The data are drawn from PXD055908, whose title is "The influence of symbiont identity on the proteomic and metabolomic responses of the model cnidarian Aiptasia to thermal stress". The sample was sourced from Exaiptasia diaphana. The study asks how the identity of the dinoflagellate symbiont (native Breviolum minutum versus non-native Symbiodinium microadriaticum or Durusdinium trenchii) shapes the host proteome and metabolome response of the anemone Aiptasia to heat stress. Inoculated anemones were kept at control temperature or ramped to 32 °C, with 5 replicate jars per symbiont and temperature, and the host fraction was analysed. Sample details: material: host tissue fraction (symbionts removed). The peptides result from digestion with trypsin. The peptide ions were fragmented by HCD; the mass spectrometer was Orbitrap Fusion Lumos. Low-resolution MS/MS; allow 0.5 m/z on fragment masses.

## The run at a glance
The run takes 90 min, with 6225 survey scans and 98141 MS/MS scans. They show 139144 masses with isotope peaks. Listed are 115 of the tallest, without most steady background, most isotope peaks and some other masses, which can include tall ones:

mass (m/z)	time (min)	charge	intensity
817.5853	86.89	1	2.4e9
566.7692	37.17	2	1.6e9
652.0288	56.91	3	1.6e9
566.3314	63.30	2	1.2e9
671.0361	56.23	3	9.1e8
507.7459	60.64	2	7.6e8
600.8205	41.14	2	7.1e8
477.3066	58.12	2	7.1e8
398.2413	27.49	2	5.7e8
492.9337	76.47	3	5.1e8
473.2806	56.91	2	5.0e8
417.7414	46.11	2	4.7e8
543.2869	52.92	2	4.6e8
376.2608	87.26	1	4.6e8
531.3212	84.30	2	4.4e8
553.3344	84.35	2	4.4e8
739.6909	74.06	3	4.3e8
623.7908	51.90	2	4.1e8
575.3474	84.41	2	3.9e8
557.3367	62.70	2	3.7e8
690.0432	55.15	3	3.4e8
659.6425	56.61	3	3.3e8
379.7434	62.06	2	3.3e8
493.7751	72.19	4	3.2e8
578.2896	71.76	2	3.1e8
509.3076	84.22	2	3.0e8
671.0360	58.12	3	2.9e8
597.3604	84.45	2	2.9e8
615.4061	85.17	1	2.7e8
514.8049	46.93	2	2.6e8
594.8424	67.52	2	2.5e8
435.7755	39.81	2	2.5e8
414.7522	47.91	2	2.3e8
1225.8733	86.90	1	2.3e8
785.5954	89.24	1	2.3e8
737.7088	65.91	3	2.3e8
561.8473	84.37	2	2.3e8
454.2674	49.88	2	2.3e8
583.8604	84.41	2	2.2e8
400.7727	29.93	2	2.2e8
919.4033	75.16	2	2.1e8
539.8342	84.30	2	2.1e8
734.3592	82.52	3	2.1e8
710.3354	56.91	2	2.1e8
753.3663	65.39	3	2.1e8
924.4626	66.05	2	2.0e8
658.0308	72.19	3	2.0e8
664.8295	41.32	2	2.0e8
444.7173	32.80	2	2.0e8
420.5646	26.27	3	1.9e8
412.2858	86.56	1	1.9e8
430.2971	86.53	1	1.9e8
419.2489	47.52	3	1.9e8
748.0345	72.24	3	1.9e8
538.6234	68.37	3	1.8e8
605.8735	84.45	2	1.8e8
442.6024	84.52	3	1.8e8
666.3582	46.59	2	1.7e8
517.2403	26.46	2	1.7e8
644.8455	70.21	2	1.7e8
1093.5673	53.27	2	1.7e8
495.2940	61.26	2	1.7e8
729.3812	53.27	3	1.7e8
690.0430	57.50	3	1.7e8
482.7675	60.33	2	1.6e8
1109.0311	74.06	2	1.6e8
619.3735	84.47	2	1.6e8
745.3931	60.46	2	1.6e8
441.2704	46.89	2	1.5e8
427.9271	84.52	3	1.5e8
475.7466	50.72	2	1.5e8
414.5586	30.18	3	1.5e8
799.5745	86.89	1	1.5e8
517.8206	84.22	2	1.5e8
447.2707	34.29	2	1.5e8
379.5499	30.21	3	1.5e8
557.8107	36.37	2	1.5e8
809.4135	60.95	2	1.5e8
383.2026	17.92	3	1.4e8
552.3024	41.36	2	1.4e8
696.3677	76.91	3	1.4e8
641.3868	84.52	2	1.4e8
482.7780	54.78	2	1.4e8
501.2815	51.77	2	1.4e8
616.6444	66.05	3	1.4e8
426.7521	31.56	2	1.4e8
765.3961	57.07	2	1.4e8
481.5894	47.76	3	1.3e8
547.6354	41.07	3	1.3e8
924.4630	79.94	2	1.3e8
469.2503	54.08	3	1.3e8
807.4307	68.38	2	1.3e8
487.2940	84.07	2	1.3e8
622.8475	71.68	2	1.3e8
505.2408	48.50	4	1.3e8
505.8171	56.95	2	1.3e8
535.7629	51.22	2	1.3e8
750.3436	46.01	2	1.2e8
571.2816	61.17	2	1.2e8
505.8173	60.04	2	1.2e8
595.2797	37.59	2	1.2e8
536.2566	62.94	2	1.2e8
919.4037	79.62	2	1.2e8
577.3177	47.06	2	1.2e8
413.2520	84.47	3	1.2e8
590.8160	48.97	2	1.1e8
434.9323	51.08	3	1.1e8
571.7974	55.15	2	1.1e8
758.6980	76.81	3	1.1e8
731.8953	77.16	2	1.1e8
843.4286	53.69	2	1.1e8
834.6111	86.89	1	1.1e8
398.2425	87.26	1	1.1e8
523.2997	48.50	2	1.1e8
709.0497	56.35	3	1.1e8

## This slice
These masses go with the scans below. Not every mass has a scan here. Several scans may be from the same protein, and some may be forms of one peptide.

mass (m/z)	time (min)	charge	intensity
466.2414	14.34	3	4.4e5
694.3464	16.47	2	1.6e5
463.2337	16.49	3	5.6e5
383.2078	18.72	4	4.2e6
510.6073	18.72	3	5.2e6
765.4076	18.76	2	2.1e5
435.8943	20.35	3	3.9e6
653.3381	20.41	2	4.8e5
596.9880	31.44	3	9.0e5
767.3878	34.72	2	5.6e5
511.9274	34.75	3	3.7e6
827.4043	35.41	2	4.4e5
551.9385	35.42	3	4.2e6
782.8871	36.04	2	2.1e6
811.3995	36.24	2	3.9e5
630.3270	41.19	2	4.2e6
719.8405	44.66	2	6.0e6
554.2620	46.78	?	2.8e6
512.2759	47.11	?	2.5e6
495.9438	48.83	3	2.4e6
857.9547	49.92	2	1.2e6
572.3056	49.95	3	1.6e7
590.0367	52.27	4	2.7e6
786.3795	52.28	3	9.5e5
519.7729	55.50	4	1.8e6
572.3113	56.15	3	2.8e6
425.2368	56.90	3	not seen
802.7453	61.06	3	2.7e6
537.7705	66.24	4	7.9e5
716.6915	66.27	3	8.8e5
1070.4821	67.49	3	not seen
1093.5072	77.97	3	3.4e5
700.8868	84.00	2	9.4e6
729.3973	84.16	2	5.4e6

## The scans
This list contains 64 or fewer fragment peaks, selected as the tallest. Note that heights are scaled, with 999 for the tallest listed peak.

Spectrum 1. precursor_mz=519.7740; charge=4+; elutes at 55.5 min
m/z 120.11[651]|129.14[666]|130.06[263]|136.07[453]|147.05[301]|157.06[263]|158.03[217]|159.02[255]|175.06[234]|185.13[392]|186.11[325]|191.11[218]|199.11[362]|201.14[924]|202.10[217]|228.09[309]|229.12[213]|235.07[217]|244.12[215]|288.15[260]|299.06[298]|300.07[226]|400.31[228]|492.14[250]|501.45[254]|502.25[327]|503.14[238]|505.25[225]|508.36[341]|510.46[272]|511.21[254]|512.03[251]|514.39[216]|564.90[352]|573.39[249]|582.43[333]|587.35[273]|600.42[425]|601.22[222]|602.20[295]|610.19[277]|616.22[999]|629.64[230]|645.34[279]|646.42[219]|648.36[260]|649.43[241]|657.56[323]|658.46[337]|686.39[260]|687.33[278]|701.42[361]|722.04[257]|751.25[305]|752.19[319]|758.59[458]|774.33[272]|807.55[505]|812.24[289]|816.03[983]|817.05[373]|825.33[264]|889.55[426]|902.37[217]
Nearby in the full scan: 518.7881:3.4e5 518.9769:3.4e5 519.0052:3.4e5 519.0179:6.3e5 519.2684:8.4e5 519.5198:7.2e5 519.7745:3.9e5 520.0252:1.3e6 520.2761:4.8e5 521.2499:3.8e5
Fragment matches: 120.11 = Imm-F; 129.14 = y1-H2O; 147.05 = y1; 228.09 = b2; 299.06 = b3; 508.36 = y8 2+; 514.39 = y4-NH3; 564.90 = y9 2+; 600.42 = y10 2+; 645.34 = y5; 701.42 = y12 2+; 758.59 = y13 2+; 774.33 = y6; 816.03 = y14 2+; 889.55 = y15 2+; 902.37 = y7
Rank 1: INAFDNSDALLKENDRLK
Confidence: confident
Other candidates: none
From: Uncharacterized protein (A0A913XQA7)

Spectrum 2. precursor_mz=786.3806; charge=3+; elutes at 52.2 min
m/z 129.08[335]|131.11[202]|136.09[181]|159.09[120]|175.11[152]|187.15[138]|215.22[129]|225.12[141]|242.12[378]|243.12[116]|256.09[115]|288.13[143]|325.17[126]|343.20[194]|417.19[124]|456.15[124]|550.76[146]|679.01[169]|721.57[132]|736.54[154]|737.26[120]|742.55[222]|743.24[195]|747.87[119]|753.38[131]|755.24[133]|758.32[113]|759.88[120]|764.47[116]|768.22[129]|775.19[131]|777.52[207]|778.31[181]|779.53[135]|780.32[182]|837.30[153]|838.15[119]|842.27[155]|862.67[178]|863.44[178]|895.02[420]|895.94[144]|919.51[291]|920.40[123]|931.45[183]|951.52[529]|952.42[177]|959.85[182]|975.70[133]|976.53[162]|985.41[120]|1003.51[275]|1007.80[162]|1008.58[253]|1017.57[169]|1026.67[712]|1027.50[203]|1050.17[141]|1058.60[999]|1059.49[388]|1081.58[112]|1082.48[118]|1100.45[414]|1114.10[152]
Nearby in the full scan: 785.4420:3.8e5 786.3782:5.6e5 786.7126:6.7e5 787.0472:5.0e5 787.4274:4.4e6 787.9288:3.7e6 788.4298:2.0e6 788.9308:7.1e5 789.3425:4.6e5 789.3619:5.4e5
Fragment matches: 136.09 = Imm-Y; 175.11 = y1; 225.12 = b2-NH3; 242.12 = b2; 288.13 = y2; 325.17 = b3-H2O; 343.20 = b3; 417.19 = y3; 456.15 = b4; 736.54 = y11 2+; 758.32 = b13 2+; 837.30 = y13 2+; 842.27 = y6; 895.02 = y14 2+; 951.52 = y15 2+; 1026.67 = b17-H2O 2+; 1058.60 = y17 2+; 1081.58 = y8-H2O; 1082.48 = y8-NH3
Rank 1: IQTLIDDSEKDEKYM[Oxidation]DELR
Confidence: confident
Other candidates: none
From: Uncharacterized protein (A0A913XQA7)

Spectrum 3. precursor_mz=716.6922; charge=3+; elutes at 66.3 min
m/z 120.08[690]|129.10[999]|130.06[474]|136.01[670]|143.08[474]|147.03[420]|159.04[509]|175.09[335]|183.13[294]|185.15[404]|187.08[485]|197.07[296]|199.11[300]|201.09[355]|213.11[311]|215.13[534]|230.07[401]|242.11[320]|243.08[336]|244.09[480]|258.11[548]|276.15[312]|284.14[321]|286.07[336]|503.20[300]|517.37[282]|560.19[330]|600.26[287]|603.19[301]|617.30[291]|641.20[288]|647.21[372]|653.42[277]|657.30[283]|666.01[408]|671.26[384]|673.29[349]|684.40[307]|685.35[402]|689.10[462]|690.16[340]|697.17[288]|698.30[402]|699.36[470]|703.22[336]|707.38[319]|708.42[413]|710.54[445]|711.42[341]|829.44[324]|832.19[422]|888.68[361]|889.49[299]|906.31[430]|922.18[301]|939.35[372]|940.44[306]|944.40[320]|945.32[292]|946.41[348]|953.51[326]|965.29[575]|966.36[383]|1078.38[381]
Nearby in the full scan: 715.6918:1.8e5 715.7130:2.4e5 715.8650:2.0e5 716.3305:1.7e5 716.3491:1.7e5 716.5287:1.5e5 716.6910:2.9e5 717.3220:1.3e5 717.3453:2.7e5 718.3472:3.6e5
Fragment matches: 129.10 = y1-H2O; 147.03 = y1; 215.13 = a2; 243.08 = b2; 276.15 = y2; 641.20 = b11-H2O 2+ or b11-NH3 2+; 647.21 = y11 2+; 707.38 = b12 2+; 953.51 = y16 2+; 965.29 = y8; 966.36 = y8 13C; 1078.38 = y9
Rank 1: ELEDKIQTLIDDSEKDEK
Confidence: confident
Other candidates: none
From: Uncharacterized protein (A0A913XQA7)

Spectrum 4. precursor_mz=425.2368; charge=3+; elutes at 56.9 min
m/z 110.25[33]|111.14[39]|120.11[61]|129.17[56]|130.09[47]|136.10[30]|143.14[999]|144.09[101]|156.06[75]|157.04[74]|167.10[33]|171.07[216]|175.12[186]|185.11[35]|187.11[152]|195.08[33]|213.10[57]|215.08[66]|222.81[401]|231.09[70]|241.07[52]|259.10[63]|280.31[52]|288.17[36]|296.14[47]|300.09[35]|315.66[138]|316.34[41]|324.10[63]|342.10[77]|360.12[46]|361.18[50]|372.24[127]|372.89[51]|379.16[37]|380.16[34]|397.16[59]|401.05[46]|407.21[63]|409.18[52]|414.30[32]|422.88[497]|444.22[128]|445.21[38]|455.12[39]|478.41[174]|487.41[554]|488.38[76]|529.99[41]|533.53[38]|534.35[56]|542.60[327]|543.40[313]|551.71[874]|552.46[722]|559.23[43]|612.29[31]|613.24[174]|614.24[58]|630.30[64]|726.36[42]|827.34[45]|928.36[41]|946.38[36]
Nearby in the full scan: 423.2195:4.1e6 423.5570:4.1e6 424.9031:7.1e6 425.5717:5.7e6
Fragment matches: 143.14 = a2; 171.07 = b2; 175.12 = y1; 222.81 = y3 2+; 300.09 = b3; 315.66 = y5 2+; 372.24 = y6 2+; 422.88 = y7 2+; 444.22 = y3; 445.21 = y3 13C; 478.41 = y8-H2O 2+; 487.41 = y8 2+; 551.71 = y9 2+; 559.23 = y4; 613.24 = y5-NH3; 614.24 = y5-NH3 13C; 630.30 = y5
Rank 1: GLEETIADLRR selected as M+1
Confidence: confident
Other candidates: none
From: Uncharacterized protein (A0A913XQA7)

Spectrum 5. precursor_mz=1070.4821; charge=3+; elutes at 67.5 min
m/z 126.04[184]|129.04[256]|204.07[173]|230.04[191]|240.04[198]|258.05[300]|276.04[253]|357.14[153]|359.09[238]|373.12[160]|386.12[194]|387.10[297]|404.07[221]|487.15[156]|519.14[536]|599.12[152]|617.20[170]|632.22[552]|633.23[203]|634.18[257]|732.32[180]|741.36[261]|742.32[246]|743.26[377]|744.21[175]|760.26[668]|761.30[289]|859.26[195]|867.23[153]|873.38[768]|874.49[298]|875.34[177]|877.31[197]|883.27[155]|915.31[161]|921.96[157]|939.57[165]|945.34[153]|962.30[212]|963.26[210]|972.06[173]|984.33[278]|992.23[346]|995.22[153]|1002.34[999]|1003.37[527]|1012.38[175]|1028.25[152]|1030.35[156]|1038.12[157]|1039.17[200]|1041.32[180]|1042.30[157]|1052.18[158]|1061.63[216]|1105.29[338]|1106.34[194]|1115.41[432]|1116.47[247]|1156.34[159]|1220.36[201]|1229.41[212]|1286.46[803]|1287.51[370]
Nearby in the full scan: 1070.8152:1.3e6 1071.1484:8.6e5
Fragment matches: 230.04 = b2; 258.05 = y2-H2O; 276.04 = y2; 359.09 = b3; 386.12 = y3-H2O; 387.10 = y3-NH3; 404.07 = y3; 487.15 = b4; 519.14 = y4; 632.22 = y5; 633.23 = y5 13C; 634.18 = b5; 741.36 = b12 2+; 743.26 = y6-NH3; 760.26 = y6; 761.30 = y6 13C; 859.26 = b7-H2O; 873.38 = y7; 874.49 = y7 13C; 877.31 = b7; 962.30 = b16 2+; 992.23 = b8; 995.22 = y17 2+; 1002.34 = y8; 1003.37 = y8 13C; 1105.29 = b9; 1106.34 = b9 13C; 1115.41 = y9; 1116.47 = y9 13C; 1220.36 = b10; 1229.41 = y10; 1286.46 = y11; 1287.51 = y11 13C
Rank 1: DNEQM[Oxidation]KDDLDNM[Oxidation]QSNLGNIEIQLDQEK
Confidence: confident
Other candidates: none
From: Uncharacterized protein (A0A913XQA7)

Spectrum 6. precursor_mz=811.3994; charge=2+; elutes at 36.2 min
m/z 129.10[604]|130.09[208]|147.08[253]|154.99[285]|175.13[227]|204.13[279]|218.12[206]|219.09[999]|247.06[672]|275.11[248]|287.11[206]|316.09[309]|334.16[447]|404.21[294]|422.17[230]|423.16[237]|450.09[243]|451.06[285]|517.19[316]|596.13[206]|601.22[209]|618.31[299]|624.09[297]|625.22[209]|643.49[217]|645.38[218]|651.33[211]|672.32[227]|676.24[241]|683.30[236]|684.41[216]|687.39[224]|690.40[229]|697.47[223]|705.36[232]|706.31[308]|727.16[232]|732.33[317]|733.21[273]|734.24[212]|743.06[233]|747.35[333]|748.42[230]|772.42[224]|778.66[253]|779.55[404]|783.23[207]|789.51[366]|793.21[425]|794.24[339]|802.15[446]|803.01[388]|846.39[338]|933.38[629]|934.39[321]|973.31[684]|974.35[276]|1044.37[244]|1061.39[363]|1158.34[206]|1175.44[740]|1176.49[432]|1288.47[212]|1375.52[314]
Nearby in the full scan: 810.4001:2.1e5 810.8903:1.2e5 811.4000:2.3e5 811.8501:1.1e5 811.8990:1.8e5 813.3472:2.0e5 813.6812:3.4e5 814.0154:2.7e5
Fragment matches: 129.10 = y1-H2O; 147.08 = y1; 218.12 = y2; 219.09 = a2; 247.06 = b2; 316.09 = b3-H2O; 334.16 = b3; 404.21 = y3; 517.19 = y4; 645.38 = y5; 672.32 = b6-NH3; 732.33 = y6; 802.15 = precursor-H2O 2+; 846.39 = y7; 933.38 = y8; 934.39 = y8 13C; 1061.39 = y9; 1175.44 = y10; 1176.49 = y10 13C; 1288.47 = y11; 1375.52 = y12
Rank 1: M[Oxidation]VSLNQSNSQLE[Carbamidomethyl]AK
Confidence: likely
Other candidates: none
From: Uncharacterized protein (A0A913XQA7), if the peptide is right

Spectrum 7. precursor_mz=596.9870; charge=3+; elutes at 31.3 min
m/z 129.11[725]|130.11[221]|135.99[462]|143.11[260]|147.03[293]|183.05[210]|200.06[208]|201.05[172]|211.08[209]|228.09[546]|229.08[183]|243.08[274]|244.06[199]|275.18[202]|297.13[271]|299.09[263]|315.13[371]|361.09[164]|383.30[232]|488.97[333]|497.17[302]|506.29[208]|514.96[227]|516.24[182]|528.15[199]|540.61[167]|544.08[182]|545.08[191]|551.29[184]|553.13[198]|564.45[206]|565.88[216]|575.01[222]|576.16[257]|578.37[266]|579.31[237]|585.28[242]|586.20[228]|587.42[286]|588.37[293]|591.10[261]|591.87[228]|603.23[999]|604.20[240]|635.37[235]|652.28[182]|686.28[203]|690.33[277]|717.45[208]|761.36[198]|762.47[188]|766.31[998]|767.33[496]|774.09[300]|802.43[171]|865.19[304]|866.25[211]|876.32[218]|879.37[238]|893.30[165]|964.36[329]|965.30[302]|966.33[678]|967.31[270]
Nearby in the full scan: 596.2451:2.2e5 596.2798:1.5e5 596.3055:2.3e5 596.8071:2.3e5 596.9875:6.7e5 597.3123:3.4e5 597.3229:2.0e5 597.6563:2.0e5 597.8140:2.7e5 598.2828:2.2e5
Fragment matches: 129.11 = b1 or y1-H2O; 147.03 = y1; 243.08 = b2; 275.18 = y2; 514.96 = b9 2+; 576.16 = y5; 591.10 = precursor-H2O 3+; 686.28 = b6; 690.33 = y6; 717.45 = y13 2+; 761.36 = y7; 774.09 = y14 2+; 876.32 = y8
Rank 1: [Carbamidomethyl]-ANLKSDLNDANSTIKK
Confidence: unlikely
Other candidates: ANLKSD[Carbamidomethyl]LNDANSTIKK, unlikely
The site of the modification is ambiguous.
From: Uncharacterized protein (A0A913XQA7), if the peptide is right

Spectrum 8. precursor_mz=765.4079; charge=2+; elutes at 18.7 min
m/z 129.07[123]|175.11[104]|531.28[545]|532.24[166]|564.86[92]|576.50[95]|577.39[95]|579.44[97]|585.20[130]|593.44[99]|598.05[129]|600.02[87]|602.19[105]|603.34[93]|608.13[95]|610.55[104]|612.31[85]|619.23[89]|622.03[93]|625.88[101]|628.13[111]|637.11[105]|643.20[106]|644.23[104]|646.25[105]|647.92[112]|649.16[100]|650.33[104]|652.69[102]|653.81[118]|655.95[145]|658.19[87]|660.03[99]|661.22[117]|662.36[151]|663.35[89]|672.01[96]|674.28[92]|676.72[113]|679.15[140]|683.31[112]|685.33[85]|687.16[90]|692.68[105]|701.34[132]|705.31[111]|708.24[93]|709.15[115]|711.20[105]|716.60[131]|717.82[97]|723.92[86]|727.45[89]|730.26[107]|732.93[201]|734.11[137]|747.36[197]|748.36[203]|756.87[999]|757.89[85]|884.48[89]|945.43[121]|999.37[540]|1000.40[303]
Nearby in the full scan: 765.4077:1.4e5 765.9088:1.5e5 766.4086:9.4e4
Fragment matches: 175.11 = y1; 531.28 = y4; 532.24 = y4 13C; 585.20 = b5; 646.25 = y5; 884.48 = b8; 945.43 = y8; 999.37 = b9; 1000.40 = b9 13C
Rank 1: IREGESVIDKNNR
Confidence: probable
Other candidates: none
From: Uncharacterized protein (A0A913XQA7)

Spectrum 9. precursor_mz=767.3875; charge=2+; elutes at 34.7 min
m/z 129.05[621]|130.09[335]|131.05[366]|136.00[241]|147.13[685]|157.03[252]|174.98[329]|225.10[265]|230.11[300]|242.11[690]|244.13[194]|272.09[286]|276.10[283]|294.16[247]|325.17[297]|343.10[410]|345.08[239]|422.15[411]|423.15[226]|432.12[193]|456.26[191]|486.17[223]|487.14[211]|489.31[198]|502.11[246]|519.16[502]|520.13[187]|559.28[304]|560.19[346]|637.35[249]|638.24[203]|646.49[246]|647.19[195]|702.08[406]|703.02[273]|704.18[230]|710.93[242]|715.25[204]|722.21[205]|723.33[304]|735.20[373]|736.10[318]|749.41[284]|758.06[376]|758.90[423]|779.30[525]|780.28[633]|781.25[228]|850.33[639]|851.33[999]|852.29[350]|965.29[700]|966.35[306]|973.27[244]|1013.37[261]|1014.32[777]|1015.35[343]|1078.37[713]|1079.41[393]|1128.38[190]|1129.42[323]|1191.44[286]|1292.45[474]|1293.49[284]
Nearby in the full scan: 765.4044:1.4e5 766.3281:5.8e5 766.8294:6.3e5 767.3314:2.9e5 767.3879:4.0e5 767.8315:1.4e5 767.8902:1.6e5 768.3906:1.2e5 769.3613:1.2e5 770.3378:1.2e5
Against scan 3, the neutral mass is about 614.29 Da lighter. Shared peaks include that scan's y1, y2, y8, y9 and y11 2+.
Fragment matches: 129.05 = y1-H2O; 147.13 = y1; 225.10 = b2-NH3; 242.11 = b2; 276.10 = y2; 325.17 = b3-H2O; 343.10 = b3; 456.26 = b4; 502.11 = y4-NH3; 519.16 = y4; 520.13 = y4 13C; 647.19 = y11 2+; 710.93 = y12 2+; 735.20 = y6; 758.06 = precursor-H2O 2+; 850.33 = y7; 965.29 = y8; 966.35 = y8 13C; 1078.37 = y9; 1079.41 = y9 13C; 1191.44 = y10; 1292.45 = y11; 1293.49 = y11 13C
Rank 1: IQTLIDDSEKDEK
Confidence: confident
Other candidates: none
From: Uncharacterized protein (A0A913XQA7)

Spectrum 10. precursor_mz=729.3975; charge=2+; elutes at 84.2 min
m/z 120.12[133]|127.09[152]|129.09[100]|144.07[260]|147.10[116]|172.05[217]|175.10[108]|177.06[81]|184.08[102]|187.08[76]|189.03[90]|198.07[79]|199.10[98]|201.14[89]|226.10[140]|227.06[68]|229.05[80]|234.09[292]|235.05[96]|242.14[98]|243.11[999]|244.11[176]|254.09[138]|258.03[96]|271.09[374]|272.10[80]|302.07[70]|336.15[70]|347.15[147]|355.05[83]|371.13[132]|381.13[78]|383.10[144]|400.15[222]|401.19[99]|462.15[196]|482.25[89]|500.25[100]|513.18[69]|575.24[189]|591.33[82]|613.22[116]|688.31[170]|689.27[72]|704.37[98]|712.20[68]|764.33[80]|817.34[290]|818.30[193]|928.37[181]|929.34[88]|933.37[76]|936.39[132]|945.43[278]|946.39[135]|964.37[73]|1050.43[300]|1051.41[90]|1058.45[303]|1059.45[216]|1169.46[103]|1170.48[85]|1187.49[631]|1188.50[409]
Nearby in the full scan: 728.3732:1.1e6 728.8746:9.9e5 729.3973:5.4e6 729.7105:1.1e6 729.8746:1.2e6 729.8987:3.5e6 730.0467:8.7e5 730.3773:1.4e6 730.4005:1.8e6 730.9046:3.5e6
Fragment matches: 129.09 = y1-H2O; 144.07 = a1; 147.10 = y1; 172.05 = b1; 242.14 = y2-H2O; 243.11 = a2; 254.09 = b2-NH3; 271.09 = b2; 347.15 = y3; 383.10 = b3-NH3; 400.15 = b3; 462.15 = y4; 513.18 = b4; 575.24 = y5; 613.22 = a5; 688.31 = y6; 689.27 = y6 13C; 817.34 = y7; 818.30 = y7 13C; 928.37 = y8-NH3; 929.34 = y8-NH3 13C; 945.43 = y8; 946.39 = y8 13C; 1058.45 = y9; 1059.45 = y9 13C; 1187.49 = y10; 1188.50 = y10 13C
Rank 1: [Carbamidomethyl]-NVELQEIIDSLK
Confidence: likely
Other candidates: none
From: Uncharacterized protein (A0A913XQA7), if the peptide is right

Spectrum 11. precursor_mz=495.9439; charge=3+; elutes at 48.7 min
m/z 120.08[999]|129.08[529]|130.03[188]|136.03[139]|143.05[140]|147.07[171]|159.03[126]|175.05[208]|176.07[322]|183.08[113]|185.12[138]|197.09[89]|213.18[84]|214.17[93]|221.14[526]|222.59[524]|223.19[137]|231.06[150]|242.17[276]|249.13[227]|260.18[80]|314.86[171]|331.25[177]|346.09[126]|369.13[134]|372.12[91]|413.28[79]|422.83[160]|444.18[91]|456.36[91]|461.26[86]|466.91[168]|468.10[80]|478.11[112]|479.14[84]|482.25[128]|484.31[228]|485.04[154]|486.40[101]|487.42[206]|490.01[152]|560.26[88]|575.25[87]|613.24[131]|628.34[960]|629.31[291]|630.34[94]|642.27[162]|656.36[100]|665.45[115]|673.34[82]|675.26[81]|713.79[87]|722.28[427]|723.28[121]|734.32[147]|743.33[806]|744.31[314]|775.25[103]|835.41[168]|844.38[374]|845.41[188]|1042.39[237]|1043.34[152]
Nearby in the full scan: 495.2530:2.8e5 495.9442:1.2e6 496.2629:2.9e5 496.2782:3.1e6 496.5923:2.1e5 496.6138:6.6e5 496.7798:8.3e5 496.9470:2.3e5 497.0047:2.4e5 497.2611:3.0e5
Fragment matches: 129.08 = a1; 175.05 = y1; 197.09 = b2-NH3; 214.17 = b2; 222.59 = y3 2+; 331.25 = y2; 372.12 = b6 2+ or y6 2+; 422.83 = y7 2+; 444.18 = y3; 490.01 = precursor-H2O 3+; 613.24 = y5-NH3; 642.27 = b5; 656.36 = b11 2+ or y11-H2O 2+; 665.45 = y11 2+; 743.33 = y6 or b6; 844.38 = y7; 845.41 = y7 13C; 1042.39 = b9; 1043.34 = b9 13C
Rank 1: RGLEE[Carbamidomethyl]TIADLRR
Confidence: unlikely
Other candidates: [Carbamidomethyl]-RGLEETIADLRR, unlikely; RGLE[Carbamidomethyl]ETIADLRR, unlikely
The site of the modification is ambiguous.
From: Uncharacterized protein (A0A913XQA7), if the peptide is right

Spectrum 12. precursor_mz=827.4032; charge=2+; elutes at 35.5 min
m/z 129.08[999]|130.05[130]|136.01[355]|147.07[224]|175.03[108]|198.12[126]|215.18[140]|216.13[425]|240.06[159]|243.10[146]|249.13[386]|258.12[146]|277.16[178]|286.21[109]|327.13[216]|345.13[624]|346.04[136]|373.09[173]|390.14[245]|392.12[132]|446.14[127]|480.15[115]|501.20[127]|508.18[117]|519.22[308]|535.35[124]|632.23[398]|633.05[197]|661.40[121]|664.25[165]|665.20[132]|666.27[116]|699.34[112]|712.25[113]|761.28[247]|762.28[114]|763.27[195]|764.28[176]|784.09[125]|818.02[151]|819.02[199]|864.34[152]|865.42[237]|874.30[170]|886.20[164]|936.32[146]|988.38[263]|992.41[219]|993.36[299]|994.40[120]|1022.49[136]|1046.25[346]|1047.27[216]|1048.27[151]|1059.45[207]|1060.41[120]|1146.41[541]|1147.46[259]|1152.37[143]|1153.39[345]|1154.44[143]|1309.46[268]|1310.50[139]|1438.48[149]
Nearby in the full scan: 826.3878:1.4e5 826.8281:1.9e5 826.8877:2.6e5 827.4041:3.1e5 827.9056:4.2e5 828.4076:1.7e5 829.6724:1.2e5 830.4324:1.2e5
Fragment matches: 129.08 = y1-H2O; 136.01 = Imm-Y; 147.07 = y1; 198.12 = b2-H2O; 216.13 = b2; 258.12 = y2-H2O; 327.13 = b3-H2O; 345.13 = b3; 373.09 = y3-NH3; 390.14 = y3; 480.15 = a4; 501.20 = y4-H2O; 508.18 = b4; 519.22 = y4; 632.23 = y5; 633.05 = y5 13C; 666.27 = b6; 761.28 = y6; 763.27 = b7-NH3; 784.09 = y13 2+; 874.30 = y7; 988.38 = y8; 1022.49 = b9; 1059.45 = y9; 1060.41 = y9 13C; 1146.41 = y10; 1147.46 = y10 13C; 1309.46 = y11; 1310.50 = y11 13C; 1438.48 = y12
Rank 1: SKEYSANLEIENEK
Confidence: confident
Other candidates: none
From: Uncharacterized protein (A0A913XQA7)

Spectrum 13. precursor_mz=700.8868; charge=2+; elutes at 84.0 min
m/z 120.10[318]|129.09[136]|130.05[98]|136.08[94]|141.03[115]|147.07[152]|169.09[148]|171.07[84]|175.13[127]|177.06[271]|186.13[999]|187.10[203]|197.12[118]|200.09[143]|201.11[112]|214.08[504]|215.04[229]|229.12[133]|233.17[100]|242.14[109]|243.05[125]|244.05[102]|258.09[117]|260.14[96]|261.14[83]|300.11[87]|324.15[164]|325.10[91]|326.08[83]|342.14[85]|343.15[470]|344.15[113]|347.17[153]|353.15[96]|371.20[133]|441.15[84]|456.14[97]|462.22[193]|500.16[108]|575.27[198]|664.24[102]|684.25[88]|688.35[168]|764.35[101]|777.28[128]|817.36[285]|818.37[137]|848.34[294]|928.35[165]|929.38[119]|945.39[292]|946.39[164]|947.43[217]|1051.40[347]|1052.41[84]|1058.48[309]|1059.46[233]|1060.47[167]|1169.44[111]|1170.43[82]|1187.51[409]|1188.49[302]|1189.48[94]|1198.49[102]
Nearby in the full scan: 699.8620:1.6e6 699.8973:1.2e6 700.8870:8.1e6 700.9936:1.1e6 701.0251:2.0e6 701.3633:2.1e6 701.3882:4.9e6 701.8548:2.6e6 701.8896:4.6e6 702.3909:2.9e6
Fragment matches: 129.09 = y1-H2O; 147.07 = y1; 186.13 = a2; 197.12 = b2-NH3; 214.08 = b2; 242.14 = y2-H2O; 260.14 = y2; 343.15 = b3; 347.17 = y3; 456.14 = b4; 462.22 = y4; 575.27 = y5; 688.35 = y6; 817.36 = y7; 818.37 = y7 13C; 945.39 = y8; 946.39 = y8 13C; 1058.48 = y9; 1059.46 = y9 13C; 1187.51 = y10; 1188.49 = y10 13C
Rank 1: NVELQEIIDSLK
Confidence: confident
Other candidates: none
From: Uncharacterized protein (A0A913XQA7)

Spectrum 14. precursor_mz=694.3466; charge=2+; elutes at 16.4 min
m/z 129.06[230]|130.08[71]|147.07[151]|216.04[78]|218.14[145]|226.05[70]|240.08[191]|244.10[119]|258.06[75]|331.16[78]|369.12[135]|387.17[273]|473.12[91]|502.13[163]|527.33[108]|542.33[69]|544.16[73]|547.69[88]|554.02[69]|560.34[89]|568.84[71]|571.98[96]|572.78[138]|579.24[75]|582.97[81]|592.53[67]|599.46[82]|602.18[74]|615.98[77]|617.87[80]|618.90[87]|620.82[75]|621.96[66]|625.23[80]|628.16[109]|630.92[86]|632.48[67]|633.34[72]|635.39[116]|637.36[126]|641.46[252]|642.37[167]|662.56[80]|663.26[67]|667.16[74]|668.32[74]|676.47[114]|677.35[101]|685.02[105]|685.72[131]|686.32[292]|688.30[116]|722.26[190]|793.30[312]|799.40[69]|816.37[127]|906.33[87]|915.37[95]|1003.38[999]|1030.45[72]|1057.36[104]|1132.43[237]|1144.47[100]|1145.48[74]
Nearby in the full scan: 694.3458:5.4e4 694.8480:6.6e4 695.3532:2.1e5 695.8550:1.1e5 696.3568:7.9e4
Fragment matches: 129.06 = y1-H2O; 147.07 = y1; 216.04 = a2; 218.14 = y2; 226.05 = b2-H2O; 244.10 = b2; 331.16 = y3; 473.12 = b4; 542.33 = y5-H2O; 544.16 = a5; 560.34 = y5; 572.78 = y10 2+; 637.36 = y11 2+; 688.30 = y6; 799.40 = y7-NH3; 816.37 = y7; 915.37 = y8; 1030.45 = y9; 1057.36 = b9; 1144.47 = y10; 1145.48 = y10 13C
Rank 1: NENDVQKNDIAK
Confidence: confident
Other candidates: none
From: Uncharacterized protein (A0A913XQA7)

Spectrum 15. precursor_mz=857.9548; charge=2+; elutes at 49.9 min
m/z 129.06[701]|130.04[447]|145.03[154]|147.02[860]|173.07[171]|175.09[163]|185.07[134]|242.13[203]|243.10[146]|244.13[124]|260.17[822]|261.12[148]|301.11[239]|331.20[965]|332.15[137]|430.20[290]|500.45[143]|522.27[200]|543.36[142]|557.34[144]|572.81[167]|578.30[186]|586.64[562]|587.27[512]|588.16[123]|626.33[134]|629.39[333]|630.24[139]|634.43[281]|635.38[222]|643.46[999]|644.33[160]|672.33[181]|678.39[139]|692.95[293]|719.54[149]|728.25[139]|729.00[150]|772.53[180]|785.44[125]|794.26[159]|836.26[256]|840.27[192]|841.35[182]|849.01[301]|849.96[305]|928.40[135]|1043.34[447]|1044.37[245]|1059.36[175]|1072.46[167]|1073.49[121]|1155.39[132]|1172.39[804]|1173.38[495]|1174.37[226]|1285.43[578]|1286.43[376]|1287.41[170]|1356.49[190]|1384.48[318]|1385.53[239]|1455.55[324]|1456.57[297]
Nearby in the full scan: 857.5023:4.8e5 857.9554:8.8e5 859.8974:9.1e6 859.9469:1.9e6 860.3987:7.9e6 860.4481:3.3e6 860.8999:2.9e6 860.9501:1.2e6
Fragment matches: 129.06 = y1-H2O; 145.03 = a2; 147.02 = y1; 173.07 = b2; 242.13 = y2-H2O; 260.17 = y2; 301.11 = b3; 331.20 = y3; 430.20 = y4; 522.27 = b9 2+; 543.36 = y5; 586.64 = b10 2+; 626.33 = b6-NH3; 643.46 = b11 2+ or b6; 672.33 = y6; 692.95 = b12 2+; 728.25 = b13 2+; 849.01 = precursor-H2O 2+; 928.40 = b8; 1043.34 = b9; 1044.37 = b9 13C; 1072.46 = y9; 1073.49 = y9 13C; 1155.39 = b10-NH3; 1172.39 = b10; 1173.38 = b10 13C; 1285.43 = b11; 1286.43 = b11 13C; 1384.48 = b12; 1385.53 = b12 13C; 1455.55 = b13; 1456.57 = b13 13C
Rank 1: TAQLNDREDELVALK
Confidence: confident
Other candidates: none
From: Uncharacterized protein (A0A913XQA7)

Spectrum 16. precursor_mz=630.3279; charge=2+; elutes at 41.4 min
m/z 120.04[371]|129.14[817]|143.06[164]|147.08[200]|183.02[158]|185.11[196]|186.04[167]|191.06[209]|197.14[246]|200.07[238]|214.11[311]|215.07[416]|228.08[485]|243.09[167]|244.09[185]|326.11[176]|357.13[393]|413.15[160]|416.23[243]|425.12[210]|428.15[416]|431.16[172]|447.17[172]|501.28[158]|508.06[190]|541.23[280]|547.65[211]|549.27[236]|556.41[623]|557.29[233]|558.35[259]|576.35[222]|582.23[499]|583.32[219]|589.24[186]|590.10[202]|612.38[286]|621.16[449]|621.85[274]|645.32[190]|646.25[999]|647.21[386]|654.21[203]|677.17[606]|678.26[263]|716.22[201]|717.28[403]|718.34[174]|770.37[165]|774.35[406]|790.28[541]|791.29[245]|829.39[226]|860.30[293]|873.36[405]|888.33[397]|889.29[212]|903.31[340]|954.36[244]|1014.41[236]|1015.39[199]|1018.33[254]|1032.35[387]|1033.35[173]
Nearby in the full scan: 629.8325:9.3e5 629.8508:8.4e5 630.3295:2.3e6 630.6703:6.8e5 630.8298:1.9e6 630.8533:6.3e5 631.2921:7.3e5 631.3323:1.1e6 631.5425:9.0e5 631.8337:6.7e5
Fragment matches: 129.14 = y1-H2O; 147.08 = y1; 200.07 = a2; 228.08 = b2; 357.13 = b3; 447.17 = y4; 576.35 = y5; 621.16 = precursor-H2O 2+; 677.17 = y6; 678.26 = y6 13C; 790.28 = y7; 791.29 = y7 13C; 903.31 = y8; 1014.41 = y9-H2O; 1032.35 = y9; 1033.35 = y9 13C
Rank 1: LNELITEGE[Carbamidomethyl]GK
Confidence: likely
Other candidates: none
From: Uncharacterized protein (A0A913XQA7), if the peptide is right

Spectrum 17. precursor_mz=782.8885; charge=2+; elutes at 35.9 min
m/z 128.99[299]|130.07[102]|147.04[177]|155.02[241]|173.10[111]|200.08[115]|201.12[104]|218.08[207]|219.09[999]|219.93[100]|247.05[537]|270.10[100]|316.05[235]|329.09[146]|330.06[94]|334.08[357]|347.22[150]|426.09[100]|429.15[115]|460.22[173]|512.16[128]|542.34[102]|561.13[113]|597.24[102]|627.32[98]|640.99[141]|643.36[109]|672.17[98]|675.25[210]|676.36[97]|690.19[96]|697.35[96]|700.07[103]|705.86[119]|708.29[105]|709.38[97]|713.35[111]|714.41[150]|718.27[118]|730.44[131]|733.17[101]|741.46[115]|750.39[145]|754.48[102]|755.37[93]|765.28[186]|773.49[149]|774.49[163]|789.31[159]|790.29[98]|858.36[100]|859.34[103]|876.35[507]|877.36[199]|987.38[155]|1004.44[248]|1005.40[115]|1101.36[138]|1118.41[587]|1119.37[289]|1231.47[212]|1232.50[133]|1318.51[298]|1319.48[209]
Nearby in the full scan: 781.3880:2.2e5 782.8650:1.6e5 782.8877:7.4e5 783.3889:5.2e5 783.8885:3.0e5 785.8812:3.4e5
Fragment matches: 128.99 = y1-H2O; 147.04 = y1; 200.08 = y2-H2O; 218.08 = y2; 219.09 = a2; 247.05 = b2; 316.05 = b3-H2O; 329.09 = y3-H2O; 334.08 = b3; 347.22 = y3; 429.15 = b4-H2O; 460.22 = y4; 561.13 = b5; 672.17 = b6-NH3; 675.25 = y6; 676.36 = y6 13C; 789.31 = y7; 790.29 = y7 13C; 858.36 = y8-H2O; 859.34 = y8-NH3; 876.35 = y8; 877.36 = y8 13C; 987.38 = y9-NH3; 1004.44 = y9; 1005.40 = y9 13C; 1118.41 = y10; 1119.37 = y10 13C; 1231.47 = y11; 1232.50 = y11 13C; 1318.51 = y12; 1319.48 = y12 13C
Rank 1: M[Oxidation]VSLNQSNSQLEAK
Confidence: confident
Other candidates: none
From: Uncharacterized protein (A0A913XQA7)

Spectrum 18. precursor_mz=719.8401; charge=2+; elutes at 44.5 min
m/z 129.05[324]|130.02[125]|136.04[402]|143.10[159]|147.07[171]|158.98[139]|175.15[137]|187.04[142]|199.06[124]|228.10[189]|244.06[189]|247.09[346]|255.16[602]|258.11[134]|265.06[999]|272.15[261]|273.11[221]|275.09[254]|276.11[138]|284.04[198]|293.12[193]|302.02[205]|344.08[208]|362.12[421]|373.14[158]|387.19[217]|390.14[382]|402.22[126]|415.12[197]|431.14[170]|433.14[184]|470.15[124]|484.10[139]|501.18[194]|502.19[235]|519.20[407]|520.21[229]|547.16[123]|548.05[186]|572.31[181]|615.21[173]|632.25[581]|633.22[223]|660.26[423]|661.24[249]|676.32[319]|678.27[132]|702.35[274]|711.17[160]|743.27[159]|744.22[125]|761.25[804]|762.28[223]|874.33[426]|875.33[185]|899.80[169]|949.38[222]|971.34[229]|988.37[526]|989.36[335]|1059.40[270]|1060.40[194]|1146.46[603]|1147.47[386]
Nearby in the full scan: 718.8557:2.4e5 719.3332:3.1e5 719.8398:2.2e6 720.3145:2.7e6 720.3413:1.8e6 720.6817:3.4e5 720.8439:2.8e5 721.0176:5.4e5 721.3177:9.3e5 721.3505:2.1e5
Relative to scan 12, this peptide measures about 215.13 Da lighter. Shared peaks include that scan's y3, y4, y5, y6, y7, y8, y9 and y10. Shifted by that mass: scan 12's b4 to 293.12 (b2 here).
Fragment matches: 129.05 = y1-H2O; 136.04 = Imm-Y; 147.07 = y1; 265.06 = a2; 275.09 = b2-H2O; 293.12 = b2; 362.12 = b3-H2O; 390.14 = y3; 433.14 = b4-H2O; 519.20 = y4; 547.16 = b5-H2O; 548.05 = b5-NH3; 615.21 = y5-NH3; 632.25 = y5; 633.22 = y5 13C; 660.26 = b6-H2O; 678.27 = b6; 743.27 = y6-H2O; 761.25 = y6; 762.28 = y6 13C; 874.33 = y7; 875.33 = y7 13C; 971.34 = y8-NH3; 988.37 = y8; 989.36 = y8 13C; 1059.40 = y9; 1060.40 = y9 13C; 1146.46 = y10; 1147.47 = y10 13C
Rank 1: EYSANLEIENEK
Confidence: confident
Other candidates: none
From: Uncharacterized protein (A0A913XQA7)

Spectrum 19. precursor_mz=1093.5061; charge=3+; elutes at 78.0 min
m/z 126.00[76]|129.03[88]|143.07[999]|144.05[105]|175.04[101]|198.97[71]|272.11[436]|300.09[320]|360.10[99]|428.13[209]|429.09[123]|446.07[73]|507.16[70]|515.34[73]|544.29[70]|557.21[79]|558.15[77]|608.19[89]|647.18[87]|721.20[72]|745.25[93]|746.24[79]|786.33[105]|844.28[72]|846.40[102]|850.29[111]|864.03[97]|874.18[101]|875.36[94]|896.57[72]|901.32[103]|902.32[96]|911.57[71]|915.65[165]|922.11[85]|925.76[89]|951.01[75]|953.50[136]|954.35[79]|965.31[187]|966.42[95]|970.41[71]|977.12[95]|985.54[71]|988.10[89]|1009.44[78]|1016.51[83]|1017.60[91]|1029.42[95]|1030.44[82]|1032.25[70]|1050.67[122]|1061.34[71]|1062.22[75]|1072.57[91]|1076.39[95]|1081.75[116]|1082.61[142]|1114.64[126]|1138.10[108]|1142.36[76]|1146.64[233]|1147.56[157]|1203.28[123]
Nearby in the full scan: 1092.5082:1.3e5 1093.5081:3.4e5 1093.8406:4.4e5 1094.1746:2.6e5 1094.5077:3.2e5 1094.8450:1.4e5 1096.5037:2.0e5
Fragment matches: 143.07 = a1; 175.04 = y1; 272.11 = a2; 300.09 = b2; 360.10 = y3; 428.13 = b3; 507.16 = y4; 608.19 = y5; 721.20 = y6; 745.25 = b6; 850.29 = y7; 874.18 = b7; 896.57 = y15 2+; 922.11 = y23 3+; 951.01 = y24 3+; 953.50 = y16 2+; 965.31 = y8; 966.42 = y8 13C; 970.41 = b8-NH3; 1017.60 = y17 2+; 1076.39 = y9-NH3; 1146.64 = y19 2+; 1203.28 = y20 2+
Rank 1: [Carbamidomethyl]-LEQSDDEIEEQNTEIQNLKDELTM[Oxidation]GQR
Confidence: possible
Other candidates: LE[Carbamidomethyl]QSDDEIEEQNTEIQNLKDELTM[Oxidation]GQR, unlikely
The site of the modification is ambiguous.
From: Uncharacterized protein (A0A913XQA7), if the peptide is right

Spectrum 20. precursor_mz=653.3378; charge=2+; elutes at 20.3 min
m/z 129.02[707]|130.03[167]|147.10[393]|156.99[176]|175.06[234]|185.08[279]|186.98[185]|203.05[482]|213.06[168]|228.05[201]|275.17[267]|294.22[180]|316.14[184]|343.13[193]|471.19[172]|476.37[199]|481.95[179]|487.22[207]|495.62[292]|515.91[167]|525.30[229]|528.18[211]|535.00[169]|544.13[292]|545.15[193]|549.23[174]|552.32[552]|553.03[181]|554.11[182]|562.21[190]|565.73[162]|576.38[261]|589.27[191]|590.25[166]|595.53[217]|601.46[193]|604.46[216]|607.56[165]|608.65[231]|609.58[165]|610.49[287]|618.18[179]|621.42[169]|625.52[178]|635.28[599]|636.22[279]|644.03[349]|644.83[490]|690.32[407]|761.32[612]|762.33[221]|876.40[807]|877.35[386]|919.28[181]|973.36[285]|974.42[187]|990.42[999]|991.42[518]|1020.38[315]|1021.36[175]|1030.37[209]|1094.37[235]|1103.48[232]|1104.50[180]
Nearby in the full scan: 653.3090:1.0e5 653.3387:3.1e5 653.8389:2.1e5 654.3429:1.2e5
Fragment matches: 129.02 = y1-H2O; 147.10 = y1; 175.06 = a2; 185.08 = b2-H2O; 203.05 = b2; 275.17 = y2; 316.14 = b3; 471.19 = y4-H2O; 528.18 = b5-NH3; 552.32 = y10 2+; 576.38 = y5; 644.03 = precursor-H2O 2+; 690.32 = y6; 761.32 = y7; 762.33 = y7 13C; 876.40 = y8; 877.35 = y8 13C; 990.42 = y9; 991.42 = y9 13C; 1103.48 = y10; 1104.50 = y10 13C
Rank 1: SDLNDANSTIKK
Confidence: confident
Other candidates: none
From: Uncharacterized protein (A0A913XQA7)

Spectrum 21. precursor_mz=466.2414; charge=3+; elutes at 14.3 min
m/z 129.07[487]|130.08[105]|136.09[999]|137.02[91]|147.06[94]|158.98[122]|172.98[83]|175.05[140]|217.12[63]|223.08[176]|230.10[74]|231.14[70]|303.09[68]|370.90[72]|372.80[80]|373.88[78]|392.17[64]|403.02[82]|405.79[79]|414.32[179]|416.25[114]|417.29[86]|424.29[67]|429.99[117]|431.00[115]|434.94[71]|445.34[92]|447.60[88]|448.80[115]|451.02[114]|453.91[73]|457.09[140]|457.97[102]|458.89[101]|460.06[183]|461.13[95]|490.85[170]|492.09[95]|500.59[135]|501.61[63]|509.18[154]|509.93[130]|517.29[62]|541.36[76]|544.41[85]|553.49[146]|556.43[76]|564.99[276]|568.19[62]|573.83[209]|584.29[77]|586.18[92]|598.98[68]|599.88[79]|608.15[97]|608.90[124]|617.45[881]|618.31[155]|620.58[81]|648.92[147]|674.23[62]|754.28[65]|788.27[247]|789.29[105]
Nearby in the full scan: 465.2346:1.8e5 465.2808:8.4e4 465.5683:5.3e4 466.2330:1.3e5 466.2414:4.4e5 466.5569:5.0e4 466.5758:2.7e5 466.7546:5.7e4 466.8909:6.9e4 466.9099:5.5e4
Fragment matches: 129.07 = y1-H2O; 136.09 = Imm-Y; 147.06 = y1; 223.08 = a2; 303.09 = y2; 416.25 = y3; 509.18 = y8 2+; 573.83 = y9 2+; 617.45 = y10 2+; 674.23 = y5; 788.27 = y6; 789.29 = y6 13C
Rank 1: YSETKNEELRK
Confidence: confident
Other candidates: none
From: Uncharacterized protein (A0A913XQA7)

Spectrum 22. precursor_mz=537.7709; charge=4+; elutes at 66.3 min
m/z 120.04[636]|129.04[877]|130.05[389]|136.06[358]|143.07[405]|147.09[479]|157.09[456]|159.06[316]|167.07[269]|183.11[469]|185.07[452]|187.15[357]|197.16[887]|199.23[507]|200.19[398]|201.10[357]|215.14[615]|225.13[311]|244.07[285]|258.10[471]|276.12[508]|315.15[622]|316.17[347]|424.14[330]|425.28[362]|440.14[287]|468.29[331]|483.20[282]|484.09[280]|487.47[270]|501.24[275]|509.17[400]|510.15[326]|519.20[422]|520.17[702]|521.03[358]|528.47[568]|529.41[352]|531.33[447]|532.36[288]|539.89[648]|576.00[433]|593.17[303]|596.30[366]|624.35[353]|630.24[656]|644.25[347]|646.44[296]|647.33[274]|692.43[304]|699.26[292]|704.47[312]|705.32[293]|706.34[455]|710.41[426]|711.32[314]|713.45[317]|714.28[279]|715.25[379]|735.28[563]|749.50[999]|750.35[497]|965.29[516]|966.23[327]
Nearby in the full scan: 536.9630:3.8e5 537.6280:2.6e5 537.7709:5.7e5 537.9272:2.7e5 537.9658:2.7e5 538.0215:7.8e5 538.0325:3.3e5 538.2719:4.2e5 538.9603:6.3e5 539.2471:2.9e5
Same neutral mass as scan 3, in a different charge state and at about the same time. Recurring here: that scan's y1, y2 and y8.
Fragment matches: 129.04 = y1-H2O; 147.09 = y1; 215.14 = a2; 244.07 = b4 2+; 276.12 = y2; 483.20 = y8 2+; 501.24 = y4-H2O; 519.20 = y4; 539.89 = y9 2+; 596.30 = y10 2+; 735.28 = y6; 965.29 = y8; 966.23 = y8 13C
Rank 1: ELEDKIQTLIDDSEKDEK
Confidence: confident
Other candidates: none
From: Uncharacterized protein (A0A913XQA7)

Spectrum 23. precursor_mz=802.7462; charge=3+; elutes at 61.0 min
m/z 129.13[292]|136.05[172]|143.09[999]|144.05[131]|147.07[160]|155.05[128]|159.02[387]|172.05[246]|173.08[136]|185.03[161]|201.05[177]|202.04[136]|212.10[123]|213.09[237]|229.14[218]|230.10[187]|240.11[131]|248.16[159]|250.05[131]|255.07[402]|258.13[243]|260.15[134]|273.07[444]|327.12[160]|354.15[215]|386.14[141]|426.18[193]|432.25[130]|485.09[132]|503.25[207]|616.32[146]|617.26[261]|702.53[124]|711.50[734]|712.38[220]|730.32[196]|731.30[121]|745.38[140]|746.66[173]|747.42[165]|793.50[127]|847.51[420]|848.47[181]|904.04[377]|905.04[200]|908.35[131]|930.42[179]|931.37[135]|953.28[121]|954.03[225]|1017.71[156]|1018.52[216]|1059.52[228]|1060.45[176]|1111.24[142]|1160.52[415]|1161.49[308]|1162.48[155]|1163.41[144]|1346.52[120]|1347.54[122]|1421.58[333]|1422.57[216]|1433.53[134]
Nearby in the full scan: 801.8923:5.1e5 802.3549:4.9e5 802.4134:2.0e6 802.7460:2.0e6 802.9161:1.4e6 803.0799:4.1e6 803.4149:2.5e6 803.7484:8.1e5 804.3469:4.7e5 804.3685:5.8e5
Fragment matches: 129.13 = y1-H2O; 136.05 = Imm-Y; 147.07 = y1; 155.05 = b2-NH3; 172.05 = b2; 255.07 = b3-H2O; 260.15 = y2; 273.07 = b3; 354.15 = b4-H2O; 503.25 = y4; 616.32 = y5; 711.50 = y12 2+; 745.38 = y6; 847.51 = y15 2+; 904.04 = y16 2+; 908.35 = y7; 1421.58 = y12; 1422.57 = y12 13C
Rank 1: GNTVEVLSNAPSSNQYELDKLK
Confidence: confident
Other candidates: none
From: Uncharacterized protein (A0A913XQA7)

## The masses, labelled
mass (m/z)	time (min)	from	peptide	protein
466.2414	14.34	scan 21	YSETKNEELRK	Uncharacterized protein (A0A913XQA7)
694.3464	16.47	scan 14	NENDVQKNDIAK	Uncharacterized protein (A0A913XQA7)
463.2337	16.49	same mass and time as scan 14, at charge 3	NENDVQKNDIAK	Uncharacterized protein (A0A913XQA7)
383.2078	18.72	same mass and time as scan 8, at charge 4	IREGESVIDKNNR	Uncharacterized protein (A0A913XQA7)
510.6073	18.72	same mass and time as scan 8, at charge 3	IREGESVIDKNNR	Uncharacterized protein (A0A913XQA7)
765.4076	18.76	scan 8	IREGESVIDKNNR	Uncharacterized protein (A0A913XQA7)
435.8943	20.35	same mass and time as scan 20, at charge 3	SDLNDANSTIKK	Uncharacterized protein (A0A913XQA7)
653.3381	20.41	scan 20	SDLNDANSTIKK	Uncharacterized protein (A0A913XQA7)
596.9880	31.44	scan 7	[Carbamidomethyl]-ANLKSDLNDANSTIKK (only a guess)	Uncharacterized protein (A0A913XQA7), if the peptide is right
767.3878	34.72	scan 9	IQTLIDDSEKDEK	Uncharacterized protein (A0A913XQA7)
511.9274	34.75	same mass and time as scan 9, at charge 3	IQTLIDDSEKDEK	Uncharacterized protein (A0A913XQA7)
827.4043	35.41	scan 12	SKEYSANLEIENEK	Uncharacterized protein (A0A913XQA7)
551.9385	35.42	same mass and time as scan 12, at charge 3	SKEYSANLEIENEK	Uncharacterized protein (A0A913XQA7)
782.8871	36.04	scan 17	M[Oxidation]VSLNQSNSQLEAK	Uncharacterized protein (A0A913XQA7)
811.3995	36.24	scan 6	M[Oxidation]VSLNQSNSQLE[Carbamidomethyl]AK (uncertain)	Uncharacterized protein (A0A913XQA7), if the peptide is right
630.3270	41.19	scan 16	LNELITEGE[Carbamidomethyl]GK (uncertain)	Uncharacterized protein (A0A913XQA7), if the peptide is right
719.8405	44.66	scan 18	EYSANLEIENEK	Uncharacterized protein (A0A913XQA7)
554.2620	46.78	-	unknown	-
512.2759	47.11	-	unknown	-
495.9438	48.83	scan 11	RGLEE[Carbamidomethyl]TIADLRR (only a guess)	Uncharacterized protein (A0A913XQA7), if the peptide is right
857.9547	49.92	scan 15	TAQLNDREDELVALK	Uncharacterized protein (A0A913XQA7)
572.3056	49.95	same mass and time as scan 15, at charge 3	TAQLNDREDELVALK	Uncharacterized protein (A0A913XQA7)
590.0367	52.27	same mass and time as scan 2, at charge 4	IQTLIDDSEKDEKYM[Oxidation]DELR	Uncharacterized protein (A0A913XQA7)
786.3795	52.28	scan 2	IQTLIDDSEKDEKYM[Oxidation]DELR	Uncharacterized protein (A0A913XQA7)
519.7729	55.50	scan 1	INAFDNSDALLKENDRLK	Uncharacterized protein (A0A913XQA7)
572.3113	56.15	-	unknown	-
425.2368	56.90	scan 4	GLEETIADLRR selected as M+1	Uncharacterized protein (A0A913XQA7)
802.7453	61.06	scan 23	GNTVEVLSNAPSSNQYELDKLK	Uncharacterized protein (A0A913XQA7)
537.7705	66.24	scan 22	ELEDKIQTLIDDSEKDEK	Uncharacterized protein (A0A913XQA7)
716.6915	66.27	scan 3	ELEDKIQTLIDDSEKDEK	Uncharacterized protein (A0A913XQA7)
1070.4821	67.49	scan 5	DNEQM[Oxidation]KDDLDNM[Oxidation]QSNLGNIEIQLDQEK	Uncharacterized protein (A0A913XQA7)
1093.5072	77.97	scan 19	[Carbamidomethyl]-LEQSDDEIEEQNTEIQNLKDELTM[Oxidation]GQR (only a guess)	Uncharacterized protein (A0A913XQA7), if the peptide is right
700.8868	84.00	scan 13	NVELQEIIDSLK	Uncharacterized protein (A0A913XQA7)
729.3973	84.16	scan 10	[Carbamidomethyl]-NVELQEIIDSLK (uncertain)	Uncharacterized protein (A0A913XQA7), if the peptide is right

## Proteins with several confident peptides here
- Scans 1, 2, 3, 4, 5, 8, 9, 12, 13, 14, 15, 17, 18, 20, 21, 22 and 23: 16 peptides of Uncharacterized protein (A0A913XQA7). These scans cover residues 1306-1329, 1334-1344, 1396-1408, 1429-1439, 1461-1487, 1501-1515, 1543-1554, 1583-1596, 1634-1645, 1657-1690, 1721-1738 and 1769-1782 of its 2799 residues. Scans 6, 7, 10, 11, 16 and 19 may belong here too.